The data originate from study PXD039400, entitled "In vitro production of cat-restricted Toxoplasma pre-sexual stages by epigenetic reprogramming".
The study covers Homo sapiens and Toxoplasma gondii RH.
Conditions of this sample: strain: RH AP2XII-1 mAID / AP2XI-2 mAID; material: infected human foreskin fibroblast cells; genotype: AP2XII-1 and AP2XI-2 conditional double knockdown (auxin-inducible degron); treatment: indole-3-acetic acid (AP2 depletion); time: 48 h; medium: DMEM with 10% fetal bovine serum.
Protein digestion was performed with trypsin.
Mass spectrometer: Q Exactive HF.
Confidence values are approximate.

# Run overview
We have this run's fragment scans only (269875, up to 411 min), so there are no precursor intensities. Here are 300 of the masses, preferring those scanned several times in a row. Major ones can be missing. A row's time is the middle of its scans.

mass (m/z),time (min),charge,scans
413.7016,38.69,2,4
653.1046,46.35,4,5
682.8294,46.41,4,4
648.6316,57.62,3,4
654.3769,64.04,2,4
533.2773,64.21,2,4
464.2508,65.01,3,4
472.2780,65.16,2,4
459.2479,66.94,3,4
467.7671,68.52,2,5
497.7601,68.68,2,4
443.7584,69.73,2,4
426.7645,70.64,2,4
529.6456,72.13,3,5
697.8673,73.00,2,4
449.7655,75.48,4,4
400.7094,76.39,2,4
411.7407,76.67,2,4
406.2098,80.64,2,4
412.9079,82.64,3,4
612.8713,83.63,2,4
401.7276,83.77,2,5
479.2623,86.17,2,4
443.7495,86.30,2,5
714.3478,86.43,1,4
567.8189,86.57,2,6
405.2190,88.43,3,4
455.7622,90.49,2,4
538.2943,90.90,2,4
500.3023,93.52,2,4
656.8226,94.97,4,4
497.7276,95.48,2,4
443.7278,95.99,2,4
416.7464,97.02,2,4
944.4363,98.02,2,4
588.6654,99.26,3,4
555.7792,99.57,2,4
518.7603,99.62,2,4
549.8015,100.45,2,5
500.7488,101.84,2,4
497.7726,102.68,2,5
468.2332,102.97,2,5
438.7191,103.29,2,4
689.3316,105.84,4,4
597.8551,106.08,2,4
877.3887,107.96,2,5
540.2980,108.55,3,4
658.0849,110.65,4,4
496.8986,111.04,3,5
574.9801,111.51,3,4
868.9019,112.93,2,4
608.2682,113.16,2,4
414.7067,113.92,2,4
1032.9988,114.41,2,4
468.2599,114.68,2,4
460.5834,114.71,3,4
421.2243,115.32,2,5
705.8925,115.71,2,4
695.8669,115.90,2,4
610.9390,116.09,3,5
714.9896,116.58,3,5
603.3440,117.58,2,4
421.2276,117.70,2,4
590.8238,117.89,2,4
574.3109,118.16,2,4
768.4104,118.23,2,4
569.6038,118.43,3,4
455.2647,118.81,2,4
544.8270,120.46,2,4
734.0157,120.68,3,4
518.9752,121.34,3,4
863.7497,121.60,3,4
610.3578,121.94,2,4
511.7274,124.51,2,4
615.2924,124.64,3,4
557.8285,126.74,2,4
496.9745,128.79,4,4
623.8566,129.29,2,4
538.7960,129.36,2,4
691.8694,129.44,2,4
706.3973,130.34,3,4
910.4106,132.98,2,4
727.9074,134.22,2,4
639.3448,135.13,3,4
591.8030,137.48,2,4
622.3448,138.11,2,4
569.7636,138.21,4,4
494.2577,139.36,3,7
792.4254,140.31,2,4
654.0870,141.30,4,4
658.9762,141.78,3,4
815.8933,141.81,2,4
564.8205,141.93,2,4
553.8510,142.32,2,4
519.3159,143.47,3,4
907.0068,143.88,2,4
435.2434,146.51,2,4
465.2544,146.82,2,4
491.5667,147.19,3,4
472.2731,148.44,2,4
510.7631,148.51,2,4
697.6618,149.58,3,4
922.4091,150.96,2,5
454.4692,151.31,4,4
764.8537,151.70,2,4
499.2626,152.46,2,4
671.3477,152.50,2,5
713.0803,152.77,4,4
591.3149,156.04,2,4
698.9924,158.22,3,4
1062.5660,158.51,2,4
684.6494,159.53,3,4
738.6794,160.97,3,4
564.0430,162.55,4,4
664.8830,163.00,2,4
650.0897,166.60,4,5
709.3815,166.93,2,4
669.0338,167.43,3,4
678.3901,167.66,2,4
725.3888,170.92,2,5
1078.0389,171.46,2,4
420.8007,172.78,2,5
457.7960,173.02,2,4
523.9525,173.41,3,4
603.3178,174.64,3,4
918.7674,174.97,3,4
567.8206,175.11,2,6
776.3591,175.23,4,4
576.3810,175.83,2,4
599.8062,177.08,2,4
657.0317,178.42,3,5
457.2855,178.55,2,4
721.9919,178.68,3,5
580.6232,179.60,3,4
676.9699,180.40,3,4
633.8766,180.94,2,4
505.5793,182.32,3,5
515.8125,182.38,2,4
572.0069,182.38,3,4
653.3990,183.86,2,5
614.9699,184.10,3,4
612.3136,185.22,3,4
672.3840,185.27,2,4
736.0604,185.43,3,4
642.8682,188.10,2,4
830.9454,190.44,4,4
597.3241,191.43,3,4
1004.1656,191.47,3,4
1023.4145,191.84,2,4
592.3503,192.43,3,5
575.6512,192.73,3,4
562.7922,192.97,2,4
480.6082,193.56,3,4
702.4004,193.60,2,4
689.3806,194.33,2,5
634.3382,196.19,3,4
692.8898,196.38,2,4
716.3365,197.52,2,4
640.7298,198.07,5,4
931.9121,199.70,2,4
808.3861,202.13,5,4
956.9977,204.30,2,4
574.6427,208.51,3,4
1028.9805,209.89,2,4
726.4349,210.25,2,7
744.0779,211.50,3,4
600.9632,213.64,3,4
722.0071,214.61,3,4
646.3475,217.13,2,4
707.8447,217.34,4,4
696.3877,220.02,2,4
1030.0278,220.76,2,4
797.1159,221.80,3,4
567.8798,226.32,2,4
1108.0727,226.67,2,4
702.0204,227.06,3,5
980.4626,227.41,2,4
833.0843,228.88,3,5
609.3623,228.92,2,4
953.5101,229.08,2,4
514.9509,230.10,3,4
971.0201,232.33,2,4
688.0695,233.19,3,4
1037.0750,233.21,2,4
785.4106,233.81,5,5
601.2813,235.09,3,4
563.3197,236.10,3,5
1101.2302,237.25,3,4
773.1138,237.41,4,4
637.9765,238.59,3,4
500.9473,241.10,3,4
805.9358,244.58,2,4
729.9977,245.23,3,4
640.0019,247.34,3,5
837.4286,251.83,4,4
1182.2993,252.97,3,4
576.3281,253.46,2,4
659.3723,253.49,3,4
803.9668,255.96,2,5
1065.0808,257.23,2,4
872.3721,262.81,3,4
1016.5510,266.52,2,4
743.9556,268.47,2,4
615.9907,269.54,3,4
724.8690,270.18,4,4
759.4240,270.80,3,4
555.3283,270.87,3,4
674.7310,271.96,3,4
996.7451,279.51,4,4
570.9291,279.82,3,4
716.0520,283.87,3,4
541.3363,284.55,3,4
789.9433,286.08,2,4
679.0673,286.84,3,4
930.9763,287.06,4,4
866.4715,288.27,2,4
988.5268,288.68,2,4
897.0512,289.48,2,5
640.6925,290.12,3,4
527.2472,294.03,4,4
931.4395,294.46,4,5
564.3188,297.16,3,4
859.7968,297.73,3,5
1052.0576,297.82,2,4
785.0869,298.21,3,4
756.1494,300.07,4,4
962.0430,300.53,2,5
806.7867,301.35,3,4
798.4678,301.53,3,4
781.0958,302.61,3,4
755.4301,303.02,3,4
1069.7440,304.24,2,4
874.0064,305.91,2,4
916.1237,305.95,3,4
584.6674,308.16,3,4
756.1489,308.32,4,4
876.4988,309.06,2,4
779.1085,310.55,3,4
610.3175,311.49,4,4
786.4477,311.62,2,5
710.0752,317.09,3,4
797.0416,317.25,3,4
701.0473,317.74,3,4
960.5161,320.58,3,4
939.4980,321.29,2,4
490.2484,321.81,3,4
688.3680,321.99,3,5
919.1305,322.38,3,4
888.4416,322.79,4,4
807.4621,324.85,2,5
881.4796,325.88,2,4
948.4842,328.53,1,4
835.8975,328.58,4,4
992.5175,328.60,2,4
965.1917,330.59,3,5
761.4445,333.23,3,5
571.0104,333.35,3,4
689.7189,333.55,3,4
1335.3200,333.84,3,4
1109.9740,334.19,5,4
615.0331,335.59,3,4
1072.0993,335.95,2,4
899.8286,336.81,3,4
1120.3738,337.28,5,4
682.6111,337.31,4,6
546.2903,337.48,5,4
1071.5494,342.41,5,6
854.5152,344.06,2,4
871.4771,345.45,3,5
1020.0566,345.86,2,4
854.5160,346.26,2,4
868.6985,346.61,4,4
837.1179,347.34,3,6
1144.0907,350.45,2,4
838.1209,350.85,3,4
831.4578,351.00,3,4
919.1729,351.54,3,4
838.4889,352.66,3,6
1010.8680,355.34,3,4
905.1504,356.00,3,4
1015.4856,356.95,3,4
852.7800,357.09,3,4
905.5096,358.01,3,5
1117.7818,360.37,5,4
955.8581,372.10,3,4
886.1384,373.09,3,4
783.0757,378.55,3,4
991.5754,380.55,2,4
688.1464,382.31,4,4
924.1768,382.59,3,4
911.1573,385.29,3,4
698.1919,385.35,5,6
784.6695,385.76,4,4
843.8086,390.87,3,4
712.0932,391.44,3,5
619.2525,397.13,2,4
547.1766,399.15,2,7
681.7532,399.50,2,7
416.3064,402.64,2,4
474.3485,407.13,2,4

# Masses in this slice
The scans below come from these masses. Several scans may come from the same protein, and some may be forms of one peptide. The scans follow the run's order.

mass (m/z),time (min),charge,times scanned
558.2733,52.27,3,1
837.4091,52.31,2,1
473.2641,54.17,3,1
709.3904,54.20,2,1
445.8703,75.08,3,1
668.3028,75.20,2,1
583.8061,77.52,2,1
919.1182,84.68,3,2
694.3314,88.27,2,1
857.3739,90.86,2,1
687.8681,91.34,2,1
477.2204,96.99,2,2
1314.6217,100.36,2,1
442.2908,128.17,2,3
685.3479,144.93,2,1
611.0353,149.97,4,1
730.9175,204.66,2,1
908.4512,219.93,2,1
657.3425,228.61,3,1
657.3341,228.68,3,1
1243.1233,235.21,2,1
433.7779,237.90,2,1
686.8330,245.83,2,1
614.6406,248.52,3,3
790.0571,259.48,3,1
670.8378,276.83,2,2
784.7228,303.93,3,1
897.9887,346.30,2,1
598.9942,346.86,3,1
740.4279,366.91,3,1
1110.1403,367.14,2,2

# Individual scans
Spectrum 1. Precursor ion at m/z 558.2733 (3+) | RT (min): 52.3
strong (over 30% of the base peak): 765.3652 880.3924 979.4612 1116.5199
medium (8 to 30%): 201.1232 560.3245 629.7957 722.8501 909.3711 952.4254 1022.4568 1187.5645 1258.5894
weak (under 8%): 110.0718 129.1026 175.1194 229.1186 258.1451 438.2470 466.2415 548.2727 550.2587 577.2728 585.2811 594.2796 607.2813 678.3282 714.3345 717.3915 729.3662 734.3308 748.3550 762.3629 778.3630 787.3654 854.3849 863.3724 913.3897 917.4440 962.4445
Peaks accounted for: 175.1194 = y1, 678.3282 = y5, 765.3652 = y6, 880.3924 = y7, 979.4612 = y8, 1116.5199 = y9, 1187.5645 = y10, 594.2796 = y10^2+, 1258.5894 = y11, 629.7957 = y11^2+, 722.8501 = y13^2+, 787.3654 = y14^2+, 229.1186 = b2, 863.3724 = y7-NH3, 585.2811 = y10-H2O^2+, 714.3345 = y13-NH3^2+, 778.3630 = y14-H2O^2+, 201.1232 = a2, 258.1451 = int(SVA), 110.0718 = imm H
Best candidate: VESVAAHVDSNNFQR
Estimated probability: 99%
Protein: Proteasome 26S regulatory subunit (TGRH88_052560, A0A7J6JXM0, Toxoplasma gondii)

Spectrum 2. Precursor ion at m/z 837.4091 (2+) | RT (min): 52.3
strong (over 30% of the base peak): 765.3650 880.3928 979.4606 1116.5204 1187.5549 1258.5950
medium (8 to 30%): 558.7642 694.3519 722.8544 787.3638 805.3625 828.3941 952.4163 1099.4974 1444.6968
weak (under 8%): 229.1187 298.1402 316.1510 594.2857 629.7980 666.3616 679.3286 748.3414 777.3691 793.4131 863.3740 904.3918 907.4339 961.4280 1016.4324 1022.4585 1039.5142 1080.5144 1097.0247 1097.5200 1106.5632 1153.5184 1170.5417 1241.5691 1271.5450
Peaks accounted for: 765.3650 = y6, 880.3928 = y7, 979.4606 = y8, 1116.5204 = y9, 558.7642 = y9^2+, 1187.5549 = y10, 594.2857 = y10^2+, 1258.5950 = y11, 629.7980 = y11^2+, 679.3286 = y12^2+, 1444.6968 = y13, 722.8544 = y13^2+, 229.1187 = b2, 316.1510 = b3, 694.3519 = b7, 748.3414 = y6-NH3, 863.3740 = y7-NH3, 1099.4974 = y9-NH3, 1241.5691 = y11-NH3, 298.1402 = b3-H2O, 666.3616 = a7, 828.3941 = precursor-NH3^2+
Best candidate: VESVAAHVDSNNFQR isolated at M+1
Estimated probability: 99%
Protein: Proteasome 26S regulatory subunit (TGRH88_052560, A0A7J6JXM0, Toxoplasma gondii)

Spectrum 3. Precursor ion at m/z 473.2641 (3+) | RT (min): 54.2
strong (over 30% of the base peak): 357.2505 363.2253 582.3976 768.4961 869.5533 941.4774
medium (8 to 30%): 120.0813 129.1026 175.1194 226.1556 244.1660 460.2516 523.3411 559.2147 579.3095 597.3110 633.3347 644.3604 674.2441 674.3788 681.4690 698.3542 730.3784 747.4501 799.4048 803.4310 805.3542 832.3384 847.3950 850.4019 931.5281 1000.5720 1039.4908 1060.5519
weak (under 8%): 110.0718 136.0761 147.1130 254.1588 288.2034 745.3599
Peaks accounted for: 147.1130 = y1, 357.2505 = y3, 582.3976 = y5, 681.4690 = y6, 768.4961 = y7, 869.5533 = y8, 1000.5720 = y9, 129.1026 = y1-H2O, 579.3095 = y11-NH3^2+
Best candidate: AATSSMTSVPKPLK
Estimated probability: 98%
Protein: Proteasome 26S regulatory subunit (TGRH88_052560, A0A7J6JXM0, Toxoplasma gondii)

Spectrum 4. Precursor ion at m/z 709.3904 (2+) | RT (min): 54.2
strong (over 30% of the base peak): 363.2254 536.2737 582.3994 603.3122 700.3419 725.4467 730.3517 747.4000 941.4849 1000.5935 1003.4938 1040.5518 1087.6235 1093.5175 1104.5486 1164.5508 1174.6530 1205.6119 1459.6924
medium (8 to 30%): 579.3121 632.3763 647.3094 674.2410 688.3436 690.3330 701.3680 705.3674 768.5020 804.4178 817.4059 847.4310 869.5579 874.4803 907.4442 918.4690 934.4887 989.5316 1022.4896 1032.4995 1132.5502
Same neutral mass as scan 3, in a different charge state and at about the same time. Shared peaks include scan 3's y5, y7, y8 and y9.
Peaks accounted for: 582.3994 = y5, 768.5020 = y7, 869.5579 = y8, 1000.5935 = y9, 1087.6235 = y10, 1174.6530 = y11, 579.3121 = y11-NH3^2+
Best candidate: AATSSMTSVPKPLK
Estimated probability: 90%
Protein: Proteasome 26S regulatory subunit (TGRH88_052560, A0A7J6JXM0, Toxoplasma gondii)

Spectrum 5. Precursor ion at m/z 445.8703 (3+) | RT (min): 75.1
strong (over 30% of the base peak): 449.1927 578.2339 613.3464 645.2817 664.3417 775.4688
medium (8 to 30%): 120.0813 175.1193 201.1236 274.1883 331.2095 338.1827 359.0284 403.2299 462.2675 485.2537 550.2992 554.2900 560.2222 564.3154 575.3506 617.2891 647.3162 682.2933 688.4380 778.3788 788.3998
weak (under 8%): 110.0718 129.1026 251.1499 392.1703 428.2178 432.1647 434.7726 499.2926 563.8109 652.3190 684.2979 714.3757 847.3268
Peaks accounted for: 175.1193 = y1, 392.1703 = y3, 449.1927 = y4, 578.2339 = y5, 201.1236 = b2, 338.1827 = b3, 485.2537 = b4, 645.2817 = b5, 432.1647 = y4-NH3, 560.2222 = y5-H2O, 617.2891 = a5, 110.0718 = imm H, 120.0813 = imm F
Best candidate: SLHFC[+57.0215]LEGGC[+57.0215]R
Estimated probability: 99%
Protein: Proteasome 26S regulatory subunit (TGRH88_052560, A0A7J6JXM0, Toxoplasma gondii)

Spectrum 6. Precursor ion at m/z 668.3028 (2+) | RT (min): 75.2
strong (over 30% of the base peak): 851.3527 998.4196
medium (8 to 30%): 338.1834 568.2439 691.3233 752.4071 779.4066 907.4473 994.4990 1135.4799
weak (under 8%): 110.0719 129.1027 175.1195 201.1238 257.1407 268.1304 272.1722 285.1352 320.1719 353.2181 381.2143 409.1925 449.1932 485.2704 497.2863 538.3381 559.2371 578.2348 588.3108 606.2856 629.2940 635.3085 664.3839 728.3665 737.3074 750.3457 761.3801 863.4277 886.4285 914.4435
Same neutral mass as scan 5, at another charge and at about the same time. Recurring here: that scan's b2, b3, y1, y4 and y5.
Peaks accounted for: 175.1195 = y1, 449.1932 = y4, 578.2348 = y5, 691.3233 = y6, 851.3527 = y7, 998.4196 = y8, 1135.4799 = y9, 568.2439 = y9^2+, 201.1238 = b2, 338.1834 = b3, 559.2371 = y9-H2O^2+, 320.1719 = b3-H2O, 257.1407 = int(HF-CO), 285.1352 = int(HF), 110.0719 = imm H
Best candidate: SLHFC[+57.0215]LEGGC[+57.0215]R
Estimated probability: 99%
Protein: Proteasome 26S regulatory subunit (TGRH88_052560, A0A7J6JXM0, Toxoplasma gondii)

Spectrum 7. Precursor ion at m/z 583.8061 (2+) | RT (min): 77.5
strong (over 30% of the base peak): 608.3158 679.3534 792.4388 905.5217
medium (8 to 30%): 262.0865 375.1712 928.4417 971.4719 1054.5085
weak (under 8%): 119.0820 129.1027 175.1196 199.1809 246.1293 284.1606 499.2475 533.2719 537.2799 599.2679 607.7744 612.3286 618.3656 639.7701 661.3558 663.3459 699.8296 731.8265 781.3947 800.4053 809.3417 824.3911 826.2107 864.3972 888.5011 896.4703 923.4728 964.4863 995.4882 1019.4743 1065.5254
Peaks accounted for: 175.1196 = y1, 537.2799 = y4, 608.3158 = y5, 679.3534 = y6, 792.4388 = y7, 905.5217 = y8, 262.0865 = b2, 375.1712 = b3, 888.5011 = y8-NH3
Best candidate: TC[+57.0215]LLAAYAQR
Estimated probability: 99%
Protein: Proteasome 26S regulatory subunit (TGRH88_052560, A0A7J6JXM0, Toxoplasma gondii)

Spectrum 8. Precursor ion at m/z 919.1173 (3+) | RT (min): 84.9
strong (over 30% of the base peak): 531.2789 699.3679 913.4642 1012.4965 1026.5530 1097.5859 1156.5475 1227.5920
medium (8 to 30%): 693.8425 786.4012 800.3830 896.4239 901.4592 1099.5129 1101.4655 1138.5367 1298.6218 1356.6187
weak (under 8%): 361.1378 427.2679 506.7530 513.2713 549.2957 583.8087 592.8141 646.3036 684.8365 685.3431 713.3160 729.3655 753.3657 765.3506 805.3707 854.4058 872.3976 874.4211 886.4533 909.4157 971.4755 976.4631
Peaks accounted for: 531.2789 = y5, 699.3679 = y7, 786.4012 = y8, 1012.4965 = y10, 506.7530 = y10^2+, 1156.5475 = y12, 1227.5920 = y13, 1298.6218 = y14, 427.2679 = b5, 800.3830 = b8, 913.4642 = b9, 1026.5530 = b10, 1097.5859 = b11, 549.2957 = b11^2+, 592.8141 = b12^2+, 693.8425 = b14^2+, 729.3655 = b15^2+, 513.2713 = y5-H2O, 1138.5367 = y12-H2O, 583.8087 = b12-H2O^2+, 684.8365 = b14-H2O^2+, 976.4631 = b21-H2O^2+, 361.1378 = int(ASSD)
Best candidate: KAGAVEEDLLASSDAAAGSPESPAPGETK
Estimated probability: 99%
Protein: Proteasome 26S regulatory subunit (TGRH88_052560, A0A7J6JXM0, Toxoplasma gondii)

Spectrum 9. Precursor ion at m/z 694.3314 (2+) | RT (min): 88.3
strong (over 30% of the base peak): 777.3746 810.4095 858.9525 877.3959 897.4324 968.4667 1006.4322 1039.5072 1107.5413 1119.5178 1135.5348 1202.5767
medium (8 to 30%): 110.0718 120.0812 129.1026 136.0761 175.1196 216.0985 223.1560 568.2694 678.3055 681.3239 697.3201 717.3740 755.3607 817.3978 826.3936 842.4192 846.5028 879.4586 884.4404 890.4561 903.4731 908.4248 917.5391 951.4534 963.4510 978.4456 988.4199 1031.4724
Peaks accounted for: 175.1196 = y1, 568.2694 = y4, 697.3201 = y5, 810.4095 = y6, 897.4324 = y7, 968.4667 = y8, 1039.5072 = y9, 1202.5767 = y10, 951.4534 = y8-NH3, 136.0761 = imm Y
Best candidate: ANYAASLEEYTR
Estimated probability: 99%
Protein: Proteasome 26S regulatory subunit (TGRH88_052560, A0A7J6JXM0, Toxoplasma gondii)

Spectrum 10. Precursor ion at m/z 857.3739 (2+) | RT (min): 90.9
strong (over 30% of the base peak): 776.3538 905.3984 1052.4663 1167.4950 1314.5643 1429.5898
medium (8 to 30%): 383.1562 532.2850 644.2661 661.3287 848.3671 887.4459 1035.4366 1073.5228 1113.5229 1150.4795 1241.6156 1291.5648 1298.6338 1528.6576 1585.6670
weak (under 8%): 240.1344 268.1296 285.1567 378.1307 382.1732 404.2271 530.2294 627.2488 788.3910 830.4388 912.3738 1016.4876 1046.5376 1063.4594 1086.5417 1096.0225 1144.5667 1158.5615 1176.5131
Peaks accounted for: 404.2271 = y3, 532.2850 = y4, 661.3287 = y5, 776.3538 = y6, 905.3984 = y7, 1052.4663 = y8, 1167.4950 = y9, 1314.5643 = y10, 1429.5898 = y11, 1528.6576 = y12, 1585.6670 = y13, 285.1567 = b3, 1035.4366 = y8-NH3, 268.1296 = b3-NH3, 382.1732 = b4-H2O, 383.1562 = b4-NH3, 530.2294 = b5-NH3, 644.2661 = b6-H2O, 848.3671 = precursor-H2O^2+, 378.1307 = int(DFD)
Best candidate: QGVDFDFEDEQTQR
Estimated probability: 99%
Protein: Proteasome 26S regulatory subunit (TGRH88_052560, A0A7J6JXM0, Toxoplasma gondii)

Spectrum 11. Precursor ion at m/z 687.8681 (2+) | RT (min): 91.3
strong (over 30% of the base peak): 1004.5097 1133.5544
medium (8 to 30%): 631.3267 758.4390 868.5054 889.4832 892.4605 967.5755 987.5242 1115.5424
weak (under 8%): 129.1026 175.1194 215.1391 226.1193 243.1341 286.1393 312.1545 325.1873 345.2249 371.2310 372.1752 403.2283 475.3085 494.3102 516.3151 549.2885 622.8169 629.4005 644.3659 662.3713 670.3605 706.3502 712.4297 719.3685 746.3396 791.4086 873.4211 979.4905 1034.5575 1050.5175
Peaks accounted for: 175.1194 = y1, 403.2283 = y3, 516.3151 = y4, 629.4005 = y5, 758.4390 = y6, 889.4832 = y7, 1004.5097 = y8, 1133.5544 = y9, 631.3267 = y10^2+, 371.2310 = b3, 746.3396 = b6, 1115.5424 = y9-H2O, 622.8169 = y10-NH3^2+
Best candidate: IKEDMELLVER
Estimated probability: 99%
Protein: Proteasome 26S regulatory subunit (TGRH88_052560, A0A7J6JXM0, Toxoplasma gondii)
Further peaks fit a co-eluting peptide: LEELTELTATEK/2 at m/z 688.86, with 243.1341 = b2, 372.1752 = b3, 549.2885 = y5, 662.3713 = y6, 892.4605 = y8

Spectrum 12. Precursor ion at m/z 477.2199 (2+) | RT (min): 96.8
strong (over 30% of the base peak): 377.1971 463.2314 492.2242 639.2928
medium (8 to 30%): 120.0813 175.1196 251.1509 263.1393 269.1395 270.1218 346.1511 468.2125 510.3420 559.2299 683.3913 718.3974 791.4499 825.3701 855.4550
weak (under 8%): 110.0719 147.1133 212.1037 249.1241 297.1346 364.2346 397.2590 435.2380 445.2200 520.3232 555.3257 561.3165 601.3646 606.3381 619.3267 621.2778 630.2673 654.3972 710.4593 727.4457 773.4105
Peaks accounted for: 175.1196 = y1, 377.1971 = y3, 492.2242 = y4, 639.2928 = y5, 825.3701 = y6, 621.2778 = y5-H2O, 297.1346 = b2-H2O, 559.2299 = b4-H2O, 630.2673 = b5-H2O, 468.2125 = precursor-H2O^2+, 120.0813 = imm F
Best candidate: QWFDAMR
Estimated probability: 99%
Protein: Proteasome 26S regulatory subunit (TGRH88_052560, A0A7J6JXM0, Toxoplasma gondii)

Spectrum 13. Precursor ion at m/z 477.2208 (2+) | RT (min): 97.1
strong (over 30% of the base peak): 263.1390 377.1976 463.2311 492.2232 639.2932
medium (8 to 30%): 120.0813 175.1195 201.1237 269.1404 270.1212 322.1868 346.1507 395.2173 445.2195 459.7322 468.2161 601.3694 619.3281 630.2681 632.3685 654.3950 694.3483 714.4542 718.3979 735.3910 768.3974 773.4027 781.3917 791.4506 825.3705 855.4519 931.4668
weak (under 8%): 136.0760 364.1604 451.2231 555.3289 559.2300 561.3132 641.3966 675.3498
Same precursor as scan 12 and at about the same time. The peaks in common include that scan's y1, y3, y4, y5 and y6.
Peaks accounted for: 175.1195 = y1, 377.1976 = y3, 492.2232 = y4, 639.2932 = y5, 825.3705 = y6, 559.2300 = b4-H2O, 630.2681 = b5-H2O, 468.2161 = precursor-H2O^2+, 120.0813 = imm F
Best candidate: QWFDAMR
Estimated probability: 99%
Protein: Proteasome 26S regulatory subunit (TGRH88_052560, A0A7J6JXM0, Toxoplasma gondii)

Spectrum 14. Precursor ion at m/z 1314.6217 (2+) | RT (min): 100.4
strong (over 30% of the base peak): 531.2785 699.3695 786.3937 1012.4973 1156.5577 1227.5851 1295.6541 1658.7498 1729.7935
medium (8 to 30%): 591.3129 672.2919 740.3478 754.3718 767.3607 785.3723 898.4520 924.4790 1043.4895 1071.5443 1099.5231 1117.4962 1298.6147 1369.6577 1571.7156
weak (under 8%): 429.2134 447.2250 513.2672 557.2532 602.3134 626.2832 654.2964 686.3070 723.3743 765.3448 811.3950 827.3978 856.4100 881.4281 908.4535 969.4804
Peaks accounted for: 531.2785 = y5, 602.3134 = y6, 699.3695 = y7, 786.3937 = y8, 1012.4973 = y10, 1099.5231 = y11, 1156.5577 = y12, 1227.5851 = y13, 1298.6147 = y14, 1369.6577 = y15, 1571.7156 = y17, 1658.7498 = y18, 1729.7935 = y19, 557.2532 = b6, 672.2919 = b7, 785.3723 = b8, 898.4520 = b9, 969.4804 = b10, 513.2672 = y5-H2O, 767.3607 = b8-H2O
Best candidate: AGAVEEDLLASSDAAAGSPESPAPGETK isolated at M+1
Estimated probability: 99%
Protein: Proteasome 26S regulatory subunit (TGRH88_052560, A0A7J6JXM0, Toxoplasma gondii)

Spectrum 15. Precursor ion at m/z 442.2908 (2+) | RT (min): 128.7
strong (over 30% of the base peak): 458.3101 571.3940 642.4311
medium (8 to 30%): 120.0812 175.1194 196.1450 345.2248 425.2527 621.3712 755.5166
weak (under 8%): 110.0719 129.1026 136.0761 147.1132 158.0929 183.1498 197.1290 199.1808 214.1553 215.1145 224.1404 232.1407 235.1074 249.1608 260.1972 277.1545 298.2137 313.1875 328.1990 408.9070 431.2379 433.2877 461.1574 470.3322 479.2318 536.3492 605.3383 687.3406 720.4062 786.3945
Peaks accounted for: 175.1194 = y1, 232.1407 = y2, 345.2248 = y3, 458.3101 = y4, 571.3940 = y5, 642.4311 = y6, 755.5166 = y7, 313.1875 = b3, 158.0929 = y1-NH3, 215.1145 = y2-NH3, 328.1990 = y3-NH3, 224.1404 = b2-H2O, 214.1553 = a2, 433.2877 = precursor-H2O^2+, 298.2137 = int(LAL)
Best candidate: QLALLLGR
Estimated probability: 99%
Protein: Proteasome 26S regulatory subunit (TGRH88_052560, A0A7J6JXM0, Toxoplasma gondii)

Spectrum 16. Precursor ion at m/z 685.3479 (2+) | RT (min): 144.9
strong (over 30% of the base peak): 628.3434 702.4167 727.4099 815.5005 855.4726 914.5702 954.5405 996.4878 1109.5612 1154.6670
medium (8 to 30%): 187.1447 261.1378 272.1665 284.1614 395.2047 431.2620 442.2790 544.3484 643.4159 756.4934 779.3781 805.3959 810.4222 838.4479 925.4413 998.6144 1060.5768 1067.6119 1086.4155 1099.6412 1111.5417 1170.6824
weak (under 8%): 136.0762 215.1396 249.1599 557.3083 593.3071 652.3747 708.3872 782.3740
Peaks accounted for: 810.4222 = y7, 925.4413 = y8, 996.4878 = y9, 1109.5612 = y10, 136.0762 = imm Y
Best candidate: LM[+15.9949]LADGGSWLYK
Estimated probability: 90%
Protein: Proteasome 26S regulatory subunit (TGRH88_052560, A0A7J6JXM0, Toxoplasma gondii)
Further peaks fit a co-eluting peptide: TLGVNQLVIAVNK/2 at m/z 684.92, with 215.1396 = b2, 431.2620 = y4, 544.3484 = y5, 643.4159 = y6, 756.4934 = y7

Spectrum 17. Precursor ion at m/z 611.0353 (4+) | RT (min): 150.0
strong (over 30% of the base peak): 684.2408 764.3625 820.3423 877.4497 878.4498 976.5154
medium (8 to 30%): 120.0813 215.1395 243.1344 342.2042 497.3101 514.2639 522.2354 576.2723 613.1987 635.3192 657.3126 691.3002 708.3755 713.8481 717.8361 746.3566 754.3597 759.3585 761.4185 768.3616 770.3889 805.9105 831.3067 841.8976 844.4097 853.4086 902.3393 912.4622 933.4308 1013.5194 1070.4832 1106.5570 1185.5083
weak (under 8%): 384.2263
Peaks accounted for: 576.2723 = y6, 691.3002 = y7, 820.3423 = y8, 933.4308 = y9, 1070.4832 = y10, 1185.5083 = y11, 657.3126 = y12^2+, 713.8481 = y13^2+, 770.3889 = y14^2+, 805.9105 = y15^2+, 613.1987 = b5, 684.2408 = b6, 831.3067 = b7, 902.3393 = b8, 120.0813 = imm F
Best candidate: HEC[+57.0215]DAAFALLKDHLEDSAEGGR
Estimated probability: 99%
Protein: Proteasome 26S regulatory subunit (TGRH88_052560, A0A7J6JXM0, Toxoplasma gondii)
Further peaks fit a co-eluting peptide: IEVIEIMTDR/2 at m/z 609.82, with 243.1344 = b2, 342.2042 = b3, 522.2354 = y4, 635.3192 = y5, 764.3625 = y6, 976.5154 = y8

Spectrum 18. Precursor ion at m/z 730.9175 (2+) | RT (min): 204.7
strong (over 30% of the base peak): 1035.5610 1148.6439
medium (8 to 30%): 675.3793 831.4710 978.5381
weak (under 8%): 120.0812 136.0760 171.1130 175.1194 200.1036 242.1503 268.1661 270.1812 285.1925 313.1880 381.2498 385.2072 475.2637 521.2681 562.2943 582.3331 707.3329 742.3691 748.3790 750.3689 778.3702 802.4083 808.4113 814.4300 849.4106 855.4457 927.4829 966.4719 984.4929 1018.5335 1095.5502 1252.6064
Peaks accounted for: 175.1194 = y1, 475.2637 = y4, 562.2943 = y5, 675.3793 = y6, 831.4710 = y8, 978.5381 = y9, 1035.5610 = y10, 1148.6439 = y11, 200.1036 = b3, 313.1880 = b4, 1018.5335 = y10-NH3, 285.1925 = a4, 242.1503 = int(GAL), 120.0812 = imm F
Best candidate: AGALLGFGVLSSNVR
Estimated probability: 99%
Protein: Proteasome 26S regulatory subunit (TGRH88_052560, A0A7J6JXM0, Toxoplasma gondii)
Further peaks fit a co-eluting peptide: VAVLGIC[+57.0215]YGM[+15.9949]QEIC[+57.0215]HALGGK/3 at m/z 731.36, with 171.1130 = b2, 270.1812 = b3, 582.3331 = y6, 742.3691 = y7, 984.4929 = y9

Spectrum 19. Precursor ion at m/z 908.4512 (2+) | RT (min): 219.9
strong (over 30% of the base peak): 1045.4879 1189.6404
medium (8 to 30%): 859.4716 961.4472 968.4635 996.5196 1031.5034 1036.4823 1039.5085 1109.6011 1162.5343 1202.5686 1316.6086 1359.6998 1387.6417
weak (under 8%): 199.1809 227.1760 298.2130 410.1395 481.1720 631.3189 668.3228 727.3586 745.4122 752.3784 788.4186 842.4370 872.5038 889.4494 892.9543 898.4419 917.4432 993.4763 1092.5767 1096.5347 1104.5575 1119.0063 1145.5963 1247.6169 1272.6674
Against scan 9, the neutral mass is about 428.24 Da heavier. The peaks in common include that scan's y8, y9 and y10.
Peaks accounted for: 968.4635 = y8, 1039.5085 = y9, 1202.5686 = y10, 1316.6086 = y11, 1387.6417 = y12, 227.1760 = b2, 298.2130 = b3, 199.1809 = a2
Best candidate: LLAMANYAASLEEYTR
Estimated probability: 90%
Protein: Proteasome 26S regulatory subunit (TGRH88_052560, A0A7J6JXM0, Toxoplasma gondii)

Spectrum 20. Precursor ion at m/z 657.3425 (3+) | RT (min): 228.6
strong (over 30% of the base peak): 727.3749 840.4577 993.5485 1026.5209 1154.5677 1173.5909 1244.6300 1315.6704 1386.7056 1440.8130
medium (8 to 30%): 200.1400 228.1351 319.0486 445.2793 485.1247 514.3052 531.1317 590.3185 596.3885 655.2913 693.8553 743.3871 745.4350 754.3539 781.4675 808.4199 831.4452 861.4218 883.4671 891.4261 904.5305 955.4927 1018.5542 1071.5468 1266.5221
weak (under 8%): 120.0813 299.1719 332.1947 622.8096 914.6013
Peaks accounted for: 590.3185 = y5, 727.3749 = y6, 840.4577 = y7, 955.4927 = y8, 1026.5209 = y9, 1173.5909 = y10, 1244.6300 = y11, 1315.6704 = y12, 1386.7056 = y13, 693.8553 = y13^2+, 743.3871 = y14^2+, 228.1351 = b2, 299.1719 = b3, 200.1400 = a2, 120.0813 = imm F
Best candidate: NLAGEVAAAFADIHGEEKK
Estimated probability: 99%
Protein: Proteasome 26S regulatory subunit (TGRH88_052560, A0A7J6JXM0, Toxoplasma gondii)

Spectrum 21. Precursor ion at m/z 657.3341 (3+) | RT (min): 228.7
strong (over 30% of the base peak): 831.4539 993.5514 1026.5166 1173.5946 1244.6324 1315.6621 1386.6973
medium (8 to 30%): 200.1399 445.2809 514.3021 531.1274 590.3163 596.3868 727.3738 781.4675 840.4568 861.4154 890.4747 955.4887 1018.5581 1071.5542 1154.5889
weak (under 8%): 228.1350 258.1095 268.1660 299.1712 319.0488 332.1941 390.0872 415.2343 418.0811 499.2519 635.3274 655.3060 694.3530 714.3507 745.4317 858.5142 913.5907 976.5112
The same precursor as scan 20 and at about the same time. The peaks in common include that scan's y6, y7, y8, y9, y10, y11, y12 and y13.
Peaks accounted for: 590.3163 = y5, 727.3738 = y6, 840.4568 = y7, 955.4887 = y8, 1026.5166 = y9, 1173.5946 = y10, 1244.6324 = y11, 1315.6621 = y12, 1386.6973 = y13, 228.1350 = b2, 299.1712 = b3, 200.1399 = a2, 258.1095 = int(AGE)
Best candidate: NLAGEVAAAFADIHGEEKK
Estimated probability: 90%
Protein: Proteasome 26S regulatory subunit (TGRH88_052560, A0A7J6JXM0, Toxoplasma gondii)

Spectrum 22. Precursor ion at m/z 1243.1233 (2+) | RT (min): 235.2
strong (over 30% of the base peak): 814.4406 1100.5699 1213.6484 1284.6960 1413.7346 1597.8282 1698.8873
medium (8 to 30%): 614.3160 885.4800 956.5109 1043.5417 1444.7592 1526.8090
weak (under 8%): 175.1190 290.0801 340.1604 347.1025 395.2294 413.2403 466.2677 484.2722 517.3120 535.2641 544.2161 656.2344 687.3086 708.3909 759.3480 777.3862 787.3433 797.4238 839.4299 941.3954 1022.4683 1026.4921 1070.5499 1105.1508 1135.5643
Peaks accounted for: 175.1190 = y1, 517.3120 = y4, 814.4406 = y7, 885.4800 = y8, 956.5109 = y9, 1043.5417 = y10, 1100.5699 = y11, 1213.6484 = y12, 1284.6960 = y13, 1413.7346 = y14, 1526.8090 = y15, 1597.8282 = y16, 1698.8873 = y17, 347.1025 = b3, 787.3433 = b7, 797.4238 = y7-NH3, 656.2344 = b6-H2O, 941.3954 = b9-H2O, 290.0801 = int(C[+57.0215]E), 413.2403 = int(PTLT)
Best candidate: DAC[+57.0215]EPTLTALEALGSAAPAETQLR
Estimated probability: 99%
Protein: Proteasome 26S regulatory subunit (TGRH88_052560, A0A7J6JXM0, Toxoplasma gondii)

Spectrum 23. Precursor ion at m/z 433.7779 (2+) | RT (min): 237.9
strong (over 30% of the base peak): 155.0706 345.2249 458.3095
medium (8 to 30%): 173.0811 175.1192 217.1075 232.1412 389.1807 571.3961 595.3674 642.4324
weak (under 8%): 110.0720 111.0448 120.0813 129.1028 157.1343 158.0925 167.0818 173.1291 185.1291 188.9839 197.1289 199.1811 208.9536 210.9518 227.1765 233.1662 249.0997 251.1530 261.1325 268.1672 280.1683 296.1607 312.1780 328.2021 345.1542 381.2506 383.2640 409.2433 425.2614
Relative to scan 15, the neutral mass is about 17.03 Da lighter. Shared peaks include scan 15's y1, y2, y3, y4, y5 and y6. Shifted by that mass: scan 15's b3 to 296.1607.
Peaks accounted for: 175.1192 = y1, 232.1412 = y2, 345.2249 = y3, 458.3095 = y4, 571.3961 = y5, 642.4324 = y6, 296.1607 = b3, 409.2433 = b4, 158.0925 = y1-NH3, 328.2021 = y3-NH3, 197.1289 = a2, 268.1672 = a3, 381.2506 = a4, 425.2614 = precursor-NH3^2+, 157.1343 = int(LA-CO), 185.1291 = int(LA), 199.1811 = int(LL-CO), 227.1765 = int(LL)
Best candidate: [-17.0265]-QLALLLGR
Estimated probability: 99%
Protein: Proteasome 26S regulatory subunit (TGRH88_052560, A0A7J6JXM0, Toxoplasma gondii)

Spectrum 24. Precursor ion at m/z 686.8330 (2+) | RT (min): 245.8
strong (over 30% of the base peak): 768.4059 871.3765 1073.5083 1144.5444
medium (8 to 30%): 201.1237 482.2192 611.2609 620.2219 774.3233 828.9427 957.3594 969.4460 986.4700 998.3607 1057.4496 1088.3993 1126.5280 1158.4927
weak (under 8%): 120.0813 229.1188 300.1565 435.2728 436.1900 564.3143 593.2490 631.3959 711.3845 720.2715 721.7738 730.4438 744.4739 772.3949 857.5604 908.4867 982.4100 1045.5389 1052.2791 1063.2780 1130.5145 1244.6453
Peaks accounted for: 435.2728 = y3, 564.3143 = y4, 711.3845 = y5, 768.4059 = y6, 986.4700 = y7, 1073.5083 = y8, 1144.5444 = y9, 229.1188 = b2, 300.1565 = b3, 969.4460 = y7-NH3, 1126.5280 = y9-H2O, 201.1237 = a2, 120.0813 = imm F
Best candidate: DIASW[+31.9898]GFEFLR
Estimated probability: 90%
Protein: Proteasome 26S regulatory subunit (TGRH88_052560, A0A7J6JXM0, Toxoplasma gondii)

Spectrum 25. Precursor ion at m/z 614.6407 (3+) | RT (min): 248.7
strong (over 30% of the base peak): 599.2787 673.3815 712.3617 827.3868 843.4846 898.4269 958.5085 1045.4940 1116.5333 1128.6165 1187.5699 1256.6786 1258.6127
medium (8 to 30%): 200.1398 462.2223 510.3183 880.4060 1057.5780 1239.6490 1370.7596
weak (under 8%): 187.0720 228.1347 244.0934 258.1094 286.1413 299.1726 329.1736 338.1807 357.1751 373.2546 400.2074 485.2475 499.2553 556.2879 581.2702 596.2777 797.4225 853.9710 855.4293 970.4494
Against scan 21, the neutral mass is about 128.08 Da lighter. Shared peaks include scan 21's b2 and b3. Shifted by that mass: scan 21's y6 to 599.2787 (y5 here), y7 to 712.3617 (y6 here), y9 to 898.4269 (y8 here), y10 to 1045.4940 (y9 here), y11 to 1116.5333 (y10 here).
Peaks accounted for: 462.2223 = y4, 599.2787 = y5, 712.3617 = y6, 827.3868 = y7, 898.4269 = y8, 1045.4940 = y9, 1116.5333 = y10, 1187.5699 = y11, 1258.6127 = y12, 228.1347 = b2, 299.1726 = b3, 797.4225 = b9, 581.2702 = y5-H2O, 880.4060 = y8-H2O, 855.4293 = y17-H2O^2+, 338.1807 = b4-H2O, 200.1398 = a2, 187.0720 = int(GE), 258.1094 = int(AGE), 286.1413 = int(GEV), 357.1751 = int(AGEV)
Best candidate: NLAGEVAAAFADIHGEEK
Estimated probability: 99%
Protein: Proteasome 26S regulatory subunit (TGRH88_052560, A0A7J6JXM0, Toxoplasma gondii)

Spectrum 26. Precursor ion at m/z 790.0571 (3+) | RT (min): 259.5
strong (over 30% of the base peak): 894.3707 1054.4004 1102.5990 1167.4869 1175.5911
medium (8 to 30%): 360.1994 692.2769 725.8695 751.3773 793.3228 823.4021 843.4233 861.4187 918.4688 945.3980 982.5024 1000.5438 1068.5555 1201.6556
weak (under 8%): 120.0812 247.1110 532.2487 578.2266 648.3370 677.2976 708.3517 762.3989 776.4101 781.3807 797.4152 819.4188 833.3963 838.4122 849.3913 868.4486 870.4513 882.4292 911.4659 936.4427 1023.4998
Peaks accounted for: 360.1994 = y3, 532.2487 = y5, 692.2769 = y6, 793.3228 = y7, 894.3707 = y8, 1054.4004 = y9, 1167.4869 = y10, 819.4188 = b7, 918.4688 = b8, 1102.5990 = b10, 1201.6556 = b11, 247.1110 = int(M[+15.9949]V), 578.2266 = int(PDFAM[+15.9949]), 677.2976 = int(PDFAM[+15.9949]V), 120.0812 = imm F
Best candidate: IKPDFAM[+15.9949]VLAVLC[+57.0215]TTC[+57.0215]GDGQR
Estimated probability: 99%
Protein: Proteasome 26S regulatory subunit (TGRH88_052560, A0A7J6JXM0, Toxoplasma gondii)

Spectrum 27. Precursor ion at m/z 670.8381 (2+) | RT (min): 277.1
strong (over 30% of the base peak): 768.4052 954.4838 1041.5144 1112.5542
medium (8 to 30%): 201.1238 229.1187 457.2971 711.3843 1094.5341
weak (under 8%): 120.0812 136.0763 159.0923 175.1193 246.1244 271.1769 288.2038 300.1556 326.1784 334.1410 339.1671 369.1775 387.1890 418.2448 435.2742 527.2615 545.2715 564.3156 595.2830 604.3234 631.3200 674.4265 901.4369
Against scan 24, the neutral mass is about 31.99 Da lighter. The peaks in common include that scan's b2, b3, y3, y4, y5 and y6. Moved by the same mass: that scan's y7 to 954.4838, y8 to 1041.5144, y9 to 1112.5542.
Peaks accounted for: 175.1193 = y1, 288.2038 = y2, 435.2742 = y3, 564.3156 = y4, 711.3843 = y5, 768.4052 = y6, 954.4838 = y7, 1041.5144 = y8, 1112.5542 = y9, 229.1187 = b2, 300.1556 = b3, 387.1890 = b4, 271.1769 = y2-NH3, 418.2448 = y3-NH3, 1094.5341 = y9-H2O, 604.3234 = y10-H2O^2+, 369.1775 = b4-H2O, 201.1238 = a2, 334.1410 = int(GFE), 120.0812 = imm F, 159.0923 = imm W
Best candidate: DIASWGFEFLR
Estimated probability: 99%
Protein: Proteasome 26S regulatory subunit (TGRH88_052560, A0A7J6JXM0, Toxoplasma gondii)

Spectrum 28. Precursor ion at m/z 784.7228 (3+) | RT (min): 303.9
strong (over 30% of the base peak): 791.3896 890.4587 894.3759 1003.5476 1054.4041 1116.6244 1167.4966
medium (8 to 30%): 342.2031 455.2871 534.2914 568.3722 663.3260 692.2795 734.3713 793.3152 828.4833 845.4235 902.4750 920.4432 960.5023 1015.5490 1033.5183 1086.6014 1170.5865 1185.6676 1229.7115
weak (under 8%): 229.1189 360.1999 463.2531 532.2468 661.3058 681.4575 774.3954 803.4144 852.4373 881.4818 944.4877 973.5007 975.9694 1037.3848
Against scan 26, this peptide measures about 16.00 Da lighter. Recurring here: that scan's y3, y5, y6, y7, y8, y9 and y10. Shifted by that mass: scan 26's b7 to 803.4144, b8 to 902.4750, b10 to 1086.6014, b11 to 1185.6676.
Peaks accounted for: 360.1999 = y3, 532.2468 = y5, 692.2795 = y6, 793.3152 = y7, 894.3759 = y8, 1054.4041 = y9, 1167.4966 = y10, 803.4144 = b7, 902.4750 = b8, 1015.5490 = b9, 1086.6014 = b10, 1185.6676 = b11, 1037.3848 = y9-NH3, 661.3058 = int(PDFAMV)
Best candidate: IKPDFAMVLAVLC[+57.0215]TTC[+57.0215]GDGQR
Estimated probability: 99%
Protein: Proteasome 26S regulatory subunit (TGRH88_052560, A0A7J6JXM0, Toxoplasma gondii)

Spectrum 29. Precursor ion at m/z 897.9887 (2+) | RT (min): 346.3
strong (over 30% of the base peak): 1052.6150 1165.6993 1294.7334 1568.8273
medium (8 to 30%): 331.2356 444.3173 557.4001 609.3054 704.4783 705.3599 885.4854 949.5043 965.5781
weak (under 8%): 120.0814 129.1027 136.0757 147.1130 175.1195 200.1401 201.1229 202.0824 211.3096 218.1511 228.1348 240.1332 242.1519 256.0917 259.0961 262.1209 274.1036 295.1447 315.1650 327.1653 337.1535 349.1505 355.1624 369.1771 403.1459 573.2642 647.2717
Peaks accounted for: 147.1130 = y1, 218.1511 = y2, 331.2356 = y3, 444.3173 = y4, 557.4001 = y5, 704.4783 = y6, 965.5781 = y8, 1052.6150 = y9, 1165.6993 = y10, 1294.7334 = y11, 228.1348 = b2, 315.1650 = b3, 129.1027 = y1-H2O, 201.1229 = y2-NH3, 355.1624 = b4-NH3, 200.1401 = a2, 202.0824 = int(NS), 256.0917 = int(SGE-H2O), 262.1209 = int(NF), 274.1036 = int(SGE), 295.1447 = int(FF), 349.1505 = int(SNF), 403.1459 = int(SGEE), 120.0814 = imm F
Best candidate: LNSGEELSNFFLLLAK
Estimated probability: 99%
Protein: Proteasome 26S regulatory subunit (TGRH88_052560, A0A7J6JXM0, Toxoplasma gondii)

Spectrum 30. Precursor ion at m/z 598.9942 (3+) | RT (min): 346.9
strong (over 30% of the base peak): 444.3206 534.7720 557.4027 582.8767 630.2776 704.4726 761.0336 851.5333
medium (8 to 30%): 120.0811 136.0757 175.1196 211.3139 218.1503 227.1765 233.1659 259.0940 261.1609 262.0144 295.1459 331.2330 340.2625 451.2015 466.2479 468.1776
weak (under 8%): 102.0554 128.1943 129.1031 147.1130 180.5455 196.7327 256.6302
Same neutral mass as scan 29, in a different charge state. Shared peaks include that scan's y1, y2, y3, y4, y5 and y6.
Peaks accounted for: 147.1130 = y1, 218.1503 = y2, 331.2330 = y3, 444.3206 = y4, 557.4027 = y5, 704.4726 = y6, 851.5333 = y7, 630.2776 = b6, 129.1031 = y1-H2O, 227.1765 = int(LL), 233.1659 = int(FL-CO), 259.0940 = int(EE), 261.1609 = int(FL), 295.1459 = int(FF), 340.2625 = int(LLL), 102.0554 = imm E, 120.0811 = imm F
Best candidate: LNSGEELSNFFLLLAK
Estimated probability: 99%
Protein: Proteasome 26S regulatory subunit (TGRH88_052560, A0A7J6JXM0, Toxoplasma gondii)

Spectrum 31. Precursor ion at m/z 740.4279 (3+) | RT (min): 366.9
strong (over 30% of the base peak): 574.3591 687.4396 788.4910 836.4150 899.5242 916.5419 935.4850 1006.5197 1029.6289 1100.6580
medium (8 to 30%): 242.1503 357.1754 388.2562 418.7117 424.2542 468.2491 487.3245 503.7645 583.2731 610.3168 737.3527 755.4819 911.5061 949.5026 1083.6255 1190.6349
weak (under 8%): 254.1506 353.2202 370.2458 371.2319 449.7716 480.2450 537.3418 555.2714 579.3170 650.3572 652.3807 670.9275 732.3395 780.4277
Peaks accounted for: 388.2562 = y3, 487.3245 = y4, 574.3591 = y5, 687.4396 = y6, 788.4910 = y7, 916.5419 = y8, 1029.6289 = y9, 1100.6580 = y10, 242.1503 = b2, 357.1754 = b3, 583.2731 = b5, 737.3527 = b7, 836.4150 = b8, 935.4850 = b9, 1006.5197 = b10, 1190.6349 = b12, 370.2458 = y3-H2O, 371.2319 = y3-NH3, 899.5242 = y8-NH3, 449.7716 = y8-H2O^2+, 254.1506 = int(PGV), 353.2202 = int(PGVV), 424.2542 = int(PGVVA), 480.2450 = int(PEPGV), 537.3418 = int(PGVVAL), 579.3170 = int(PEPGVV)
Best candidate: LQDPEPGVVALALQTLSVQLK
Estimated probability: 99%
Protein: Proteasome 26S regulatory subunit (TGRH88_052560, A0A7J6JXM0, Toxoplasma gondii)

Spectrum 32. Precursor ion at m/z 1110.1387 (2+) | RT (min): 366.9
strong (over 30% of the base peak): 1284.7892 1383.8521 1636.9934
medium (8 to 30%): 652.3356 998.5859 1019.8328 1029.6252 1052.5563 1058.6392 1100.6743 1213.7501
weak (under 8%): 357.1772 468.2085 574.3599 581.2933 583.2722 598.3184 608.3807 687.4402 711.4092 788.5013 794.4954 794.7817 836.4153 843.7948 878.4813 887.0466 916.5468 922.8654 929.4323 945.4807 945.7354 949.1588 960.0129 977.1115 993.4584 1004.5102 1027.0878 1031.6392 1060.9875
Same neutral mass as scan 31, in a different charge state and at about the same time. Recurring here: that scan's b3, b5, b8, y5, y6, y8, y9 and y10.
Peaks accounted for: 574.3599 = y5, 687.4402 = y6, 916.5468 = y8, 1029.6252 = y9, 1100.6743 = y10, 1213.7501 = y11, 1284.7892 = y12, 1383.8521 = y13, 1636.9934 = y16, 357.1772 = b3, 583.2722 = b5, 836.4153 = b8
Best candidate: LQDPEPGVVALALQTLSVQLK
Estimated probability: 99%
Protein: Proteasome 26S regulatory subunit (TGRH88_052560, A0A7J6JXM0, Toxoplasma gondii)

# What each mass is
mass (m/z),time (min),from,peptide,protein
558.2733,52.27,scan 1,VESVAAHVDSNNFQR,Proteasome 26S regulatory subunit (A0A7J6JXM0)
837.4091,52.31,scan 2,VESVAAHVDSNNFQR isolated at M+1,Proteasome 26S regulatory subunit (A0A7J6JXM0)
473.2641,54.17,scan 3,AATSSMTSVPKPLK,Proteasome 26S regulatory subunit (A0A7J6JXM0)
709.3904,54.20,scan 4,AATSSMTSVPKPLK,Proteasome 26S regulatory subunit (A0A7J6JXM0)
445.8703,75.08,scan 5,SLHFC[+57.0215]LEGGC[+57.0215]R,Proteasome 26S regulatory subunit (A0A7J6JXM0)
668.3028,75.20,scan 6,SLHFC[+57.0215]LEGGC[+57.0215]R,Proteasome 26S regulatory subunit (A0A7J6JXM0)
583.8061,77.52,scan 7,TC[+57.0215]LLAAYAQR,Proteasome 26S regulatory subunit (A0A7J6JXM0)
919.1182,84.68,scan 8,KAGAVEEDLLASSDAAAGSPESPAPGETK,Proteasome 26S regulatory subunit (A0A7J6JXM0)
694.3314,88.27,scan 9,ANYAASLEEYTR,Proteasome 26S regulatory subunit (A0A7J6JXM0)
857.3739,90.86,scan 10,QGVDFDFEDEQTQR,Proteasome 26S regulatory subunit (A0A7J6JXM0)
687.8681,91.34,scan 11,IKEDMELLVER,Proteasome 26S regulatory subunit (A0A7J6JXM0)
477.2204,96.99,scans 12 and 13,QWFDAMR,Proteasome 26S regulatory subunit (A0A7J6JXM0)
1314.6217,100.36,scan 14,AGAVEEDLLASSDAAAGSPESPAPGETK isolated at M+1,Proteasome 26S regulatory subunit (A0A7J6JXM0)
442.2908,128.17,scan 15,QLALLLGR,Proteasome 26S regulatory subunit (A0A7J6JXM0)
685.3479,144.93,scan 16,LM[+15.9949]LADGGSWLYK,Proteasome 26S regulatory subunit (A0A7J6JXM0)
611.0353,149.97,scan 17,HEC[+57.0215]DAAFALLKDHLEDSAEGGR,Proteasome 26S regulatory subunit (A0A7J6JXM0)
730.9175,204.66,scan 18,AGALLGFGVLSSNVR,Proteasome 26S regulatory subunit (A0A7J6JXM0)
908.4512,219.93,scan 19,LLAMANYAASLEEYTR,Proteasome 26S regulatory subunit (A0A7J6JXM0)
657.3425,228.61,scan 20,NLAGEVAAAFADIHGEEKK,Proteasome 26S regulatory subunit (A0A7J6JXM0)
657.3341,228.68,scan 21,NLAGEVAAAFADIHGEEKK,Proteasome 26S regulatory subunit (A0A7J6JXM0)
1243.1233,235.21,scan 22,DAC[+57.0215]EPTLTALEALGSAAPAETQLR,Proteasome 26S regulatory subunit (A0A7J6JXM0)
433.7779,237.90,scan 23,[-17.0265]-QLALLLGR,Proteasome 26S regulatory subunit (A0A7J6JXM0)
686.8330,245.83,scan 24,DIASW[+31.9898]GFEFLR,Proteasome 26S regulatory subunit (A0A7J6JXM0)
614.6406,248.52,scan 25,NLAGEVAAAFADIHGEEK,Proteasome 26S regulatory subunit (A0A7J6JXM0)
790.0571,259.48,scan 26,IKPDFAM[+15.9949]VLAVLC[+57.0215]TTC[+57.0215]GDGQR,Proteasome 26S regulatory subunit (A0A7J6JXM0)
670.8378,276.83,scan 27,DIASWGFEFLR,Proteasome 26S regulatory subunit (A0A7J6JXM0)
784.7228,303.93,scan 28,IKPDFAMVLAVLC[+57.0215]TTC[+57.0215]GDGQR,Proteasome 26S regulatory subunit (A0A7J6JXM0)
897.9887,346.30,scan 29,LNSGEELSNFFLLLAK,Proteasome 26S regulatory subunit (A0A7J6JXM0)
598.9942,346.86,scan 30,LNSGEELSNFFLLLAK,Proteasome 26S regulatory subunit (A0A7J6JXM0)
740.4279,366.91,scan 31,LQDPEPGVVALALQTLSVQLK,Proteasome 26S regulatory subunit (A0A7J6JXM0)
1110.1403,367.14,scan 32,LQDPEPGVVALALQTLSVQLK,Proteasome 26S regulatory subunit (A0A7J6JXM0)

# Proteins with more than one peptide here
- Scans 1, 2, 3, 4, 5, 6, 7, 8, 9, 10, 11, 12, 13, 14, 15, 16, 17, 18, 19, 20, 21, 22, 23, 24, 25, 26, 27, 28, 29, 30, 31 and 32: 22 peptides of Proteasome 26S regulatory subunit (TGRH88_052560, A0A7J6JXM0, Toxoplasma gondii). These scans cover residues 48-93, 115-135, 137-205, 270-284, 289-304, 318-324, 358-395, 451-462, 503-539 and 640-673 of its 1091 residues.